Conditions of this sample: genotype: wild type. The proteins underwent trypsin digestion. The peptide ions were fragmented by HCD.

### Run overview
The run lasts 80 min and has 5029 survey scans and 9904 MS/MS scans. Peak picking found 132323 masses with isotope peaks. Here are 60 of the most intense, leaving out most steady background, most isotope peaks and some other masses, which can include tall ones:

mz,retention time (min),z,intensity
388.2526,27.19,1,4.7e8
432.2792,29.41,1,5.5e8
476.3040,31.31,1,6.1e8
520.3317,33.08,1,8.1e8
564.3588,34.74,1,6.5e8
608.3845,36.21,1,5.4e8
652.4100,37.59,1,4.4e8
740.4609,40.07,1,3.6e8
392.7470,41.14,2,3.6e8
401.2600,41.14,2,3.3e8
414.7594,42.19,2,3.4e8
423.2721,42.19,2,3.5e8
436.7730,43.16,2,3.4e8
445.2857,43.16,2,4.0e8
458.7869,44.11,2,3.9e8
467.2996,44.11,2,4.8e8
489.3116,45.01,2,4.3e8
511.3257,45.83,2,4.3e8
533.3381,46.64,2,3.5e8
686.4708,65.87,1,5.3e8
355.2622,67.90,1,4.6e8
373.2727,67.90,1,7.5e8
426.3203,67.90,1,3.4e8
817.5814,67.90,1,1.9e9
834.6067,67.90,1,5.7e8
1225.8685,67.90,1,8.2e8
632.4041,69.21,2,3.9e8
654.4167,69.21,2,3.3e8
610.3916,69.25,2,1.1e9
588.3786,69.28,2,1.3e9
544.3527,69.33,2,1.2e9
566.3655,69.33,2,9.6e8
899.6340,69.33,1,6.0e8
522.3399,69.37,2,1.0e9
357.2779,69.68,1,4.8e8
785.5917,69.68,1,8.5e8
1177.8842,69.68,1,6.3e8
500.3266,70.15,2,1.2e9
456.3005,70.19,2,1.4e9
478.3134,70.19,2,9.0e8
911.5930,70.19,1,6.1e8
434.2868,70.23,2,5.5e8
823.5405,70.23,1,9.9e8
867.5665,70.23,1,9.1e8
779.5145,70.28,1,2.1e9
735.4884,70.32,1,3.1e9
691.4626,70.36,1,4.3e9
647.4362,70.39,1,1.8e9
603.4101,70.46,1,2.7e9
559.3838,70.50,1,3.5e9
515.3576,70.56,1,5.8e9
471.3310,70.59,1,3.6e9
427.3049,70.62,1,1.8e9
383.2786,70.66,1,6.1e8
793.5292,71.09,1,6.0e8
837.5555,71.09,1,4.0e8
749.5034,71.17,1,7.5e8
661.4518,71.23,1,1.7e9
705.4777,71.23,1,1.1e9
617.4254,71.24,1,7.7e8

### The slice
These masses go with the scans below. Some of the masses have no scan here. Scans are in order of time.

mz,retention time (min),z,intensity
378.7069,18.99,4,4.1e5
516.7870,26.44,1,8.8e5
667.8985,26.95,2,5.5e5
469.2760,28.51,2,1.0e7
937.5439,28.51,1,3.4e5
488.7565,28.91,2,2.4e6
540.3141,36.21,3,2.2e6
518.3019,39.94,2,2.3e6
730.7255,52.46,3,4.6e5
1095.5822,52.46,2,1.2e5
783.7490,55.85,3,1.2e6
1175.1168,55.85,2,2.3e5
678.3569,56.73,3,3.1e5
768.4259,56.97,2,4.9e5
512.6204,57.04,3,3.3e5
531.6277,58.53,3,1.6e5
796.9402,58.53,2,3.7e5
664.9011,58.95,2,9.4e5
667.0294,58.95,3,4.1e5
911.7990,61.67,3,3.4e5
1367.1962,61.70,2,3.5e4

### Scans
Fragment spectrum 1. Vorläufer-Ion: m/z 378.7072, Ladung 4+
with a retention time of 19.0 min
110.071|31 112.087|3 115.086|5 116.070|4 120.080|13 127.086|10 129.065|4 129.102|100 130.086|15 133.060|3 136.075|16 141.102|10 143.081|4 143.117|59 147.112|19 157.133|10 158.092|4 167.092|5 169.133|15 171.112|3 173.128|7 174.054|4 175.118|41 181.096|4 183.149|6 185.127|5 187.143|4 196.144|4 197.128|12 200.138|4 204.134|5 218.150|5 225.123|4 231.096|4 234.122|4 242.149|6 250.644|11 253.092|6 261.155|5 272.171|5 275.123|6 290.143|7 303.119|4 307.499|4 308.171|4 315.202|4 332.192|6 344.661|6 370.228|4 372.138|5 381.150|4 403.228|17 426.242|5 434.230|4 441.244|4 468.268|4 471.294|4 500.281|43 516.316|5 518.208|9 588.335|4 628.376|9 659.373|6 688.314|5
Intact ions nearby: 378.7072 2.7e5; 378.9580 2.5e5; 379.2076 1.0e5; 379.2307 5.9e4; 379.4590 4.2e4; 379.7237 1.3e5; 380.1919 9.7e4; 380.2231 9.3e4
Peptide call: [+57.0215]-IHHDQPVKPLDR, probability 60%; alternatively IH[+57.0215]HDQPVKPLDR, probability 20%; alternatively IHH[+57.0215]DQPVKPLDR, probability 5%; alternatively something else, probability 15%
Annotation (best match):
- a1, 143.117
- y4, 500.281
- y1, 175.118
- imm H, 110.071
- y3, 403.228
- y4^2+, 250.644
- internal-HHDQ, 518.208
- y5, 628.376
- y2, 290.143
- b5^2+, 344.661
- b5, 688.314
- y1-NH3, 158.092
- b2, 308.171
- internal-HDQ, 381.150
- y8-NH3^2+, 468.268
- b1, 171.112
- imm R-NH3, 112.087

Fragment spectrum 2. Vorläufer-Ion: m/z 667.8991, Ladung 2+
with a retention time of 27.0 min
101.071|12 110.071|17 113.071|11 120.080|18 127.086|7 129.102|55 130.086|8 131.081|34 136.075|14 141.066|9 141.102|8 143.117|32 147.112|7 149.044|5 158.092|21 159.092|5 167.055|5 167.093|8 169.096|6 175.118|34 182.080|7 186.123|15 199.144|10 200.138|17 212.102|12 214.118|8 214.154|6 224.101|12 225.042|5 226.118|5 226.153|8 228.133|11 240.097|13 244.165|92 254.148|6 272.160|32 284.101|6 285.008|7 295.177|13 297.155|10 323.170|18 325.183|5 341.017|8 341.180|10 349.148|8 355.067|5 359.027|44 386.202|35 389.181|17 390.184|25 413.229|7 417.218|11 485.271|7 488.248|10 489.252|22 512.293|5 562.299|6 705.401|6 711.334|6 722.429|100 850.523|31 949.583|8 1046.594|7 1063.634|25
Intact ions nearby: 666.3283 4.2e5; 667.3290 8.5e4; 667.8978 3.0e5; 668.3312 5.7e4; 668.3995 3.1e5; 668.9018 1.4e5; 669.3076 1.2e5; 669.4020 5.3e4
Peptide call: [+57.0215]-TLNVKPLVTHR, probability 70%; alternatively something else, probability 30%
Annotation:
- y6, 722.429
- a2, 244.165
- b3, 386.202
- y1, 175.118
- a1, 131.081
- b2, 272.160
- y7, 850.523
- y9, 1063.634
- y1-NH3, 158.092
- internal-LN-CO, 200.138
- imm H, 110.071
- internal-NV-CO, 186.123
- internal-LN, 228.133
- internal-NV, 214.118
- y8, 949.583
- internal-KP, 226.153
- b4, 485.271
- y6-NH3, 705.401
- b2-H2O, 254.148
- y4, 512.293

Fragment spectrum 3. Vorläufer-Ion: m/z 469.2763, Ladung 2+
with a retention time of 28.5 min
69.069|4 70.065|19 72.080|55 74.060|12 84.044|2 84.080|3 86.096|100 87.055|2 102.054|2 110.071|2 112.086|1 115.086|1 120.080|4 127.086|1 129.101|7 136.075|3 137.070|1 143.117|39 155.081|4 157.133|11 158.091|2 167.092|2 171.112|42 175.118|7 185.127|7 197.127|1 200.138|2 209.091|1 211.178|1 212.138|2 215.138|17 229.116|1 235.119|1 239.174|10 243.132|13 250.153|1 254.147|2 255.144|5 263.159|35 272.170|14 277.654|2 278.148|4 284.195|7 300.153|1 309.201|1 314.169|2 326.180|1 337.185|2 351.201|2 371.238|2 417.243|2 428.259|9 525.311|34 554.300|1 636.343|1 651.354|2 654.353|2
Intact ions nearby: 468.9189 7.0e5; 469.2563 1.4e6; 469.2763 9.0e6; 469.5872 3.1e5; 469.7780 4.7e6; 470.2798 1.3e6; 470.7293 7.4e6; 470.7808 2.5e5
Peptide call: VAIEPGVPR, probability 99%
Annotation:
- imm L/I, 86.096
- imm V, 72.080
- b2, 171.112
- a2, 143.117
- y5^2+, 263.159
- y5, 525.311
- imm P, 70.065
- internal-IE-CO, 215.138
- y2, 272.170
- internal-IE, 243.132
- internal-AI-CO, 157.133
- y4, 428.259
- y1, 175.118
- b3, 284.195
- internal-AI, 185.127
- y2-NH3, 255.144
- internal-PG, 155.081
- imm E-H2O, 84.044
- internal-PGV, 254.147
- imm E, 102.054
- y6, 654.353
- internal-AIE, 314.169
- y1-NH3, 158.091
- y3, 371.238
- internal-PGVP, 351.201
- y6-H2O, 636.343
- internal-VP, 197.127
- imm R-NH3, 112.086
- internal-PG-CO, 127.086

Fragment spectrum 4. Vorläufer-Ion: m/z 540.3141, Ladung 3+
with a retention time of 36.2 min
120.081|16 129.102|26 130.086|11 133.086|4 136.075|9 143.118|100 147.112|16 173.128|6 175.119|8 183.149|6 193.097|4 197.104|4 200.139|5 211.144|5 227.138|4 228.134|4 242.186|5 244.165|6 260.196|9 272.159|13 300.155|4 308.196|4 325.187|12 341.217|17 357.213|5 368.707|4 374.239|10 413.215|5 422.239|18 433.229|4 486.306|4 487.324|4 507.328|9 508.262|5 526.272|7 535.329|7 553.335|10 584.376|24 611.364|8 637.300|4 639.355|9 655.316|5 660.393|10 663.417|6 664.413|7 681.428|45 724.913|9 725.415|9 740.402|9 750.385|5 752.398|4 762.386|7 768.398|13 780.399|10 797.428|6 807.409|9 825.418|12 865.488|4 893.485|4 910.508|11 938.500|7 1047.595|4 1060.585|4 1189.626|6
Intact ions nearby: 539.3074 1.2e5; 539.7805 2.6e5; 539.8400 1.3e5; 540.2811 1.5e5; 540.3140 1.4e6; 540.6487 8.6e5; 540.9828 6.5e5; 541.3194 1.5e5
Peptide call: [+57.0215]-IEGRPGASLPPLNLK, probability 80%; alternatively something else, probability 20%
Annotation:
- a1, 143.118
- y6, 681.428
- y1-H2O, 129.102
- y5, 584.376
- internal-PPLN, 422.239
- y6^2+, 341.217
- y1, 147.112
- a2, 272.159
- b8, 825.418
- internal-PLN, 325.187
- y1-NH3, 130.086
- a9, 910.508
- y13^2+, 660.393
- y3, 374.239
- y2, 260.196
- y14^2+ 13C, 725.415
- b8-H2O, 807.409
- y14^2+, 724.913
- b9, 938.500
- a8, 797.428
- internal-LP-CO, 183.149
- y4^2+, 244.165
- internal-LN-CO, 200.139
- y3-NH3, 357.213
- b8^2+, 413.215
- internal-LP, 211.144
- y2-H2O, 242.186
- internal-LPP, 308.196
- internal-LN, 228.134
- b2, 300.155
- y4, 487.324

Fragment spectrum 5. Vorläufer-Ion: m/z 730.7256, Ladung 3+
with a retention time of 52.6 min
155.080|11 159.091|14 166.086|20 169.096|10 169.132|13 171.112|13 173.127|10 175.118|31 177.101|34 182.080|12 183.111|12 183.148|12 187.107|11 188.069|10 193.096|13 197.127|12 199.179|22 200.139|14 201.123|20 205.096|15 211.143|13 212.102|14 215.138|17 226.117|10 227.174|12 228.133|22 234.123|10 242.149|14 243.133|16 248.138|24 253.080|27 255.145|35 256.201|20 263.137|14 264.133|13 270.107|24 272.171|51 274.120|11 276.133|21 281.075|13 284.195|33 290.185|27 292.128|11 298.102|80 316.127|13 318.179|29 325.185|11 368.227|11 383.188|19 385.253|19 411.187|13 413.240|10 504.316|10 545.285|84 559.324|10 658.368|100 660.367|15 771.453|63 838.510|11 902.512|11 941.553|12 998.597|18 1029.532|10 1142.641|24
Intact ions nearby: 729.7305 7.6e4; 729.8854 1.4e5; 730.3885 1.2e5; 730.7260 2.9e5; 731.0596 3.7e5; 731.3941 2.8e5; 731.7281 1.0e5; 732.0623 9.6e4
Peptide call: FGLLQGTSAETSGGLLIC[+57.0215]LPR, probability 99%
Annotation:
- y5, 658.368
- y4, 545.285
- y6, 771.453
- y2, 272.171
- y2-NH3, 255.145
- a2, 177.101
- internal-GLL, 284.195
- y1, 175.118
- b3, 318.179
- a3, 290.185
- internal-LL-CO, 199.179
- internal-GGL, 228.133
- y3, 385.253
- b2, 205.096
- internal-LQ, 242.149
- internal-GL, 171.112
- internal-LP, 211.143
- y8, 941.553
- internal-LL, 227.174
- internal-LP-CO, 183.148
- internal-IC[+57.0215], 274.120
- y3-NH3, 368.227
- b5, 559.324

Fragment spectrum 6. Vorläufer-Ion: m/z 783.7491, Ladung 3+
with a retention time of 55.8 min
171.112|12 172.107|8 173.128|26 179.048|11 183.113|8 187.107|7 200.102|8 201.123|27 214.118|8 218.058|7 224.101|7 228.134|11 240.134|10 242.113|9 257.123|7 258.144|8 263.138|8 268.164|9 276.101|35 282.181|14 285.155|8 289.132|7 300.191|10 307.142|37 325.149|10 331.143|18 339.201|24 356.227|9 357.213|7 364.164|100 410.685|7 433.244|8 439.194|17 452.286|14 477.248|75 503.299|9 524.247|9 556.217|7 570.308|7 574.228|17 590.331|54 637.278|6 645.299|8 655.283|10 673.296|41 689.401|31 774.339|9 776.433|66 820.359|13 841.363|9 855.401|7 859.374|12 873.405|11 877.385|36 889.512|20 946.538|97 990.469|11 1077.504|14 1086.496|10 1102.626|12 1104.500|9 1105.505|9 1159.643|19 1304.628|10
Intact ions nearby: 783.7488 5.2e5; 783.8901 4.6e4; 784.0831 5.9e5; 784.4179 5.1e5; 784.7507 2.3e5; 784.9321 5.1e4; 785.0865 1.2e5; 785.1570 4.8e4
Peptide call: VTPGSTC[+57.0215]AVFGLGGVGLSVIIGC[+57.0215]K, probability 98%
Annotation:
- y3, 364.164
- y9, 946.538
- y4, 477.248
- y7, 776.433
- y5, 590.331
- y2, 307.142
- y6, 689.401
- b2, 201.123
- a2, 173.128
- y8, 889.512
- y12, 1159.643
- internal-C[+57.0215]AV, 331.143
- internal-PGSTC[+57.0215]A, 574.228
- b11, 1077.504
- internal-LSV-H2O, 282.181
- internal-AV, 171.112
- y11, 1102.626
- b9, 873.405
- internal-GLG, 228.134
- b14, 1304.628
- internal-GLS-H2O, 240.134
- internal-LSV, 300.191
- b8, 774.339
- internal-PGS, 242.113
- b2-H2O, 183.113
- internal-GGV, 214.118
- internal-GLS, 258.144
- internal-GLGG, 285.155
- internal-VGLS, 357.213
- y2-H2O, 289.132
- internal-GC[+57.0215], 218.058
- internal-SV, 187.107
- b9-H2O, 855.401
- internal-PGS-H2O, 224.101

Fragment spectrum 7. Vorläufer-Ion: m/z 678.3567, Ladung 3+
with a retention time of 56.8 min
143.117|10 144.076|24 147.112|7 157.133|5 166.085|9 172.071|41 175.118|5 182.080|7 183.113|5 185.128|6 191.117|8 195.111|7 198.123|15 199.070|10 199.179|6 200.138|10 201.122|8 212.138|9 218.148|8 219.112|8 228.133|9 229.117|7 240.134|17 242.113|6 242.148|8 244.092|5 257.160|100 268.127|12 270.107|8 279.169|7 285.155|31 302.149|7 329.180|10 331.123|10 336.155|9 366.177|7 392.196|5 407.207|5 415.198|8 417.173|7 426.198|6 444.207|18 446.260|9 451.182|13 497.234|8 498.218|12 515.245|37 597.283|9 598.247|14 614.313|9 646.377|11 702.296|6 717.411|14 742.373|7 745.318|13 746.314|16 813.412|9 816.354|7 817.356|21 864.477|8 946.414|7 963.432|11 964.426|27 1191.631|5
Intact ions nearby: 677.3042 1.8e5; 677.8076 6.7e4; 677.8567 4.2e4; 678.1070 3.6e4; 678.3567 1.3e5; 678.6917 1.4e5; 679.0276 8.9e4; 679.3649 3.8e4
Peptide call: [+57.0215]-SGELAVQALDQFATVVEAK, probability 55%; alternatively SGE[+57.0215]LAVQALDQFATVVEAK, probability 5%; alternatively something else, probability 40%
Annotation (best match):
- b5, 515.245
- b4, 444.207
- y7, 717.411
- y6, 646.377
- b3, 331.123
- y2-H2O, 200.138
- y3-H2O, 329.180
- b6, 614.313
- b8, 813.412
- y4, 446.260
- b5-H2O, 497.234
- y2, 218.148
- y8, 864.477
- y2-NH3, 201.122
- b7, 742.373
- y1, 147.112
- b4-H2O, 426.198

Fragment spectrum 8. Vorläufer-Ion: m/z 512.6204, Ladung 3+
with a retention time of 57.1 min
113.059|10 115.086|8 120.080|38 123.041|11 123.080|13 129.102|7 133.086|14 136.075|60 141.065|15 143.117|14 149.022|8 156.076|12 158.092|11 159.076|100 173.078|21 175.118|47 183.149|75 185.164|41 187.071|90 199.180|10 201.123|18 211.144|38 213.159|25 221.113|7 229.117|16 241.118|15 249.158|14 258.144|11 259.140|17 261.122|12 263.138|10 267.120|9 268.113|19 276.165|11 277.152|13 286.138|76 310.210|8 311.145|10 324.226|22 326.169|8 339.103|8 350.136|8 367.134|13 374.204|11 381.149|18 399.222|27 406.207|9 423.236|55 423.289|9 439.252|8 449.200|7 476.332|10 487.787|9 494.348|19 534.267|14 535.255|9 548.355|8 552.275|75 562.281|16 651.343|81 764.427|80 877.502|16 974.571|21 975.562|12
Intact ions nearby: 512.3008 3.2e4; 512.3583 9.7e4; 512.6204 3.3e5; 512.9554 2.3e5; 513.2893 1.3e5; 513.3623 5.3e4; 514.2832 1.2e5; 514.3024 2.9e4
Peptide call: DAVIYPILVEFTR, probability 99%
Annotation:
- a2, 159.076
- b2, 187.071
- y5, 651.343
- y6, 764.427
- b3, 286.138
- y4, 552.275
- internal-PI-CO, 183.149
- imm Y, 136.075
- y3, 423.236
- y1, 175.118
- internal-VI-CO, 185.164
- imm F, 120.080
- internal-PI, 211.144
- b4, 399.222
- internal-VI, 213.159
- internal-PIL, 324.226
- y8, 974.571
- internal-VE-CO, 201.123
- y2-NH3, 259.140
- y7, 877.502
- b5, 562.281
- internal-VE, 229.117
- y4-H2O, 534.267
- internal-IY-CO, 249.158
- internal-IY, 277.152
- internal-YP, 261.122
- a3, 258.144
- y6-NH3^2+, 374.204
- y1-NH3, 158.092
- y2, 276.165
- y4-NH3, 535.255
- y3-NH3, 406.207
- y8^2+, 487.787

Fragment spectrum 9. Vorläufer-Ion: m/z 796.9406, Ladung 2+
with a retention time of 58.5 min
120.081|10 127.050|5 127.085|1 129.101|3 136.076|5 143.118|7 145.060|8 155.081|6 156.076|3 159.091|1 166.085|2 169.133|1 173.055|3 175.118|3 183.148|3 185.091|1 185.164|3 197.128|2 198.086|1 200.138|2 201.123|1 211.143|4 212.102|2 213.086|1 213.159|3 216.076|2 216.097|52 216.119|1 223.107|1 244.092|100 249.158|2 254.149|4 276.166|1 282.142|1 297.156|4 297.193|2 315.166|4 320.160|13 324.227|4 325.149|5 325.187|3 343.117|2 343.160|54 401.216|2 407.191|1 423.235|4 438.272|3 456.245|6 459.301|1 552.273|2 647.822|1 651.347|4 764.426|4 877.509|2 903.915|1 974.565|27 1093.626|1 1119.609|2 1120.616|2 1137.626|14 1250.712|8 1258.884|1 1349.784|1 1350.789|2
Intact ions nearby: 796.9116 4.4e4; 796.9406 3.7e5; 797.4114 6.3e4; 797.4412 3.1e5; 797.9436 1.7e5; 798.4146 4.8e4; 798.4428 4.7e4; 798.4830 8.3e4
Against scan 8, the neutral mass is about 57.03 Da heavier. Recurring here: scan 8's y1, y2, y3, y4, y5, y6, y7 and y8. Shifted by that mass: that scan's b2 to 244.092, b3 to 343.160, b4 to 456.245.
Peptide call: [+57.0215]-DAVIYPILVEFTR, probability 85%; alternatively something else, probability 15%
Annotation:
- b2, 244.092
- b3, 343.160
- a2, 216.097
- y8, 974.565
- y9, 1137.626
- imm F, 120.081
- y10, 1250.712
- a1, 145.060
- b4, 456.245
- imm Y, 136.076
- b3-H2O, 325.149
- y3, 423.235
- a3, 315.166
- internal-PIL, 324.227
- y6, 764.426
- y5, 651.347
- internal-PI, 211.143
- internal-VI-CO, 185.164
- internal-PI-CO, 183.148
- y1, 175.118
- internal-VI, 213.159
- b1, 173.055
- y7, 877.509
- y11 13C, 1350.789
- y9-H2O 13C, 1120.616
- y9-H2O, 1119.609
- y4, 552.273
- y11, 1349.784
- y2, 276.166

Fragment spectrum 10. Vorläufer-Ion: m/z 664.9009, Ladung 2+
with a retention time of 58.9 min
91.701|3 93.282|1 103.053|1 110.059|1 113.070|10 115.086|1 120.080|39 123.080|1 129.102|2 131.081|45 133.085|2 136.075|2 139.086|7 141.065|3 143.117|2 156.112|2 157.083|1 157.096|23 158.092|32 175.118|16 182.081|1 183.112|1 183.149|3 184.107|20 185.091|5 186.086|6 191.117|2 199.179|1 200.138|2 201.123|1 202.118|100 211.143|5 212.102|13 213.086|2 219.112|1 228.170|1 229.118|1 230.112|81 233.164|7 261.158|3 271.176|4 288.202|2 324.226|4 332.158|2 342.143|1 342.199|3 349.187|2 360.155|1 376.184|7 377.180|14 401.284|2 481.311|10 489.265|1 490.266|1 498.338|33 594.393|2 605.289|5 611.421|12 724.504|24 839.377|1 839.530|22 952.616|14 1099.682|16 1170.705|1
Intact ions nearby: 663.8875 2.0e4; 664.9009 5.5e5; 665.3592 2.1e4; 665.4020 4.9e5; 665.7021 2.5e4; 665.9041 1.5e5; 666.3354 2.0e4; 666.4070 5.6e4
Peptide call: [+57.0215]-TAFLDLLPLIR, probability 75%; alternatively something else, probability 25%
Annotation:
- a2, 202.118
- b2, 230.112
- a1, 131.081
- imm F, 120.080
- y4, 498.338
- y1-NH3, 158.092
- y6, 724.504
- y7, 839.530
- y9, 1099.682
- y1, 175.118
- y8, 952.616
- b3, 377.180
- b2-H2O, 212.102
- y5, 611.421
- y4-NH3, 481.311
- internal-FL-CO, 233.164
- internal-FLD, 376.184
- internal-LP, 211.143
- b5, 605.289
- internal-LLP, 324.226
- y2-NH3, 271.176
- internal-FL, 261.158
- internal-LP-CO, 183.149
- internal-LDL, 342.199
- y2, 288.202
- internal-AF-CO, 191.117
- y5-NH3, 594.393
- y3, 401.284
- a3, 349.187
- internal-LD-CO, 201.123
- b4, 490.266
- internal-FLDL, 489.265
- internal-AF, 219.112
- internal-LD, 229.118

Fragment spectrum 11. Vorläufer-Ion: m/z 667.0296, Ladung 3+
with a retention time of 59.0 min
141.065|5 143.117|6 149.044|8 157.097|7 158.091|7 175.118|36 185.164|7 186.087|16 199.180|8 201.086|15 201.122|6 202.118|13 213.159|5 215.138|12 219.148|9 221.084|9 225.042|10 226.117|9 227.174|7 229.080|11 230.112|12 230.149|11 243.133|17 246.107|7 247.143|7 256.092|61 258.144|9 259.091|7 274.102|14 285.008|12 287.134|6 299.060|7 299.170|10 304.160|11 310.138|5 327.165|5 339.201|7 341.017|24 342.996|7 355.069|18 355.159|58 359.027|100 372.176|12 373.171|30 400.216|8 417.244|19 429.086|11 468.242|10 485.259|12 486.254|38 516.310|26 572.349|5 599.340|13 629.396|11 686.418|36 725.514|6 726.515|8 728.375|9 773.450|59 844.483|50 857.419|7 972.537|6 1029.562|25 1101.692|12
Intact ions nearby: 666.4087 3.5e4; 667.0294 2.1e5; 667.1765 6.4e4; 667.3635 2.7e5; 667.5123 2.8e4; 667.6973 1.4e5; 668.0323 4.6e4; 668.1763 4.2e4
Peptide call: [+57.0215]-DTVLLEELGQASGLVLER, probability 70%; alternatively something else, probability 30%
Annotation:
- b2-H2O, 256.092
- y7, 773.450
- b3-H2O, 355.159
- y8, 844.483
- b4, 486.254
- y6, 686.418
- y1, 175.118
- b3, 373.171
- y4, 516.310
- y10, 1029.562
- y3, 417.244
- internal-LE, 243.133
- internal-GQ, 186.087
- b2, 274.102
- b5, 599.340
- internal-LE-CO, 215.138
- internal-LLEE, 485.259
- internal-LEE, 372.176
- y2, 304.160
- y5, 629.396
- b4-H2O, 468.242
- internal-LGQ, 299.170
- internal-SGL, 258.144
- b6, 728.375
- y3-NH3, 400.216
- internal-LL-CO, 199.180
- internal-EE, 259.091
- y1-NH3, 158.091
- internal-VL-CO, 185.164
- internal-LL, 227.174
- a2, 246.107
- b7, 857.419
- internal-TV, 201.122
- y9, 972.537
- y2-NH3, 287.134
- internal-VL, 213.159

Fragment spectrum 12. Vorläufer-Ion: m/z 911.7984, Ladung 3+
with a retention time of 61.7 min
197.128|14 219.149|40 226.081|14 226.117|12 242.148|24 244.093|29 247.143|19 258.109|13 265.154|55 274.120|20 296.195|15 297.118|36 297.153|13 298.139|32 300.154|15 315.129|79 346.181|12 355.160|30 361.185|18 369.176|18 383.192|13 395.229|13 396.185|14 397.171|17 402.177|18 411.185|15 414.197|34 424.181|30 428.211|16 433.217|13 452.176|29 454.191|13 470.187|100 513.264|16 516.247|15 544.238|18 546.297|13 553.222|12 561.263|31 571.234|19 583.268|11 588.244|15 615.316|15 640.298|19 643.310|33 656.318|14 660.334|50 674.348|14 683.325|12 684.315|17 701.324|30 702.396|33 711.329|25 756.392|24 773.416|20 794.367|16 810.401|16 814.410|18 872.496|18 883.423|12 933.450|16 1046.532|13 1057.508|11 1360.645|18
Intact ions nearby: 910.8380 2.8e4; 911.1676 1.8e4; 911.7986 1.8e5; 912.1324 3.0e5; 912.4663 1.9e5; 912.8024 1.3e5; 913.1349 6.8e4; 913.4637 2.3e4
Peptide call: FVNEAVLC[+57.0215]LQEGILATPAEGDIGAVF, probability 90%
Annotation:
- internal-PAEGD, 470.187
- internal-NEA, 315.129
- y2, 265.154
- b6, 660.334
- a2, 219.149
- internal-NEA-H2O, 297.118
- internal-VNEA, 414.197
- b6-NH3, 643.310
- internal-PAE, 298.139
- b5, 561.263
- internal-PAEG, 355.160
- internal-IGA, 242.148
- b7-NH3, 756.392
- b7, 773.416
- b2, 247.143
- b3, 361.185
- b5-NH3, 544.238
- b12, 1360.645
- internal-C[+57.0215]LQ, 402.177
- internal-LQEG, 428.211
- b8, 933.450
- internal-EAV, 300.154
- internal-AEG, 258.109
- b9, 1046.532
- internal-PAEGDI, 583.268

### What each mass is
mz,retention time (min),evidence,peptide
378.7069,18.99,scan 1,[+57.0215]-IHHDQPVKPLDR (site uncertain)
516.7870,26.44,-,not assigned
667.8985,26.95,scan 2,[+57.0215]-TLNVKPLVTHR (uncertain)
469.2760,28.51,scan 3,VAIEPGVPR
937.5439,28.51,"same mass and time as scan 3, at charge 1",VAIEPGVPR
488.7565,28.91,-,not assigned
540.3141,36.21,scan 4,[+57.0215]-IEGRPGASLPPLNLK (uncertain)
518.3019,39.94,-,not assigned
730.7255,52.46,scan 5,FGLLQGTSAETSGGLLIC[+57.0215]LPR
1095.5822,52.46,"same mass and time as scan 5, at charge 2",FGLLQGTSAETSGGLLIC[+57.0215]LPR
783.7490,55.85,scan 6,VTPGSTC[+57.0215]AVFGLGGVGLSVIIGC[+57.0215]K
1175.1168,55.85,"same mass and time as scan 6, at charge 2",VTPGSTC[+57.0215]AVFGLGGVGLSVIIGC[+57.0215]K
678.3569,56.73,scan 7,[+57.0215]-SGELAVQALDQFATVVEAK (uncertain)
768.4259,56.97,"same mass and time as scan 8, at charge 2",DAVIYPILVEFTR
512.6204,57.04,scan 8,DAVIYPILVEFTR
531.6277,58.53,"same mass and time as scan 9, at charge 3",[+57.0215]-DAVIYPILVEFTR
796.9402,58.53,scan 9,[+57.0215]-DAVIYPILVEFTR
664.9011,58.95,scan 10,[+57.0215]-TAFLDLLPLIR (uncertain)
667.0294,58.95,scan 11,[+57.0215]-DTVLLEELGQASGLVLER (uncertain)
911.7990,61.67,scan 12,FVNEAVLC[+57.0215]LQEGILATPAEGDIGAVF
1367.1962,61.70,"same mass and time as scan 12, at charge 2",FVNEAVLC[+57.0215]LQEGILATPAEGDIGAVF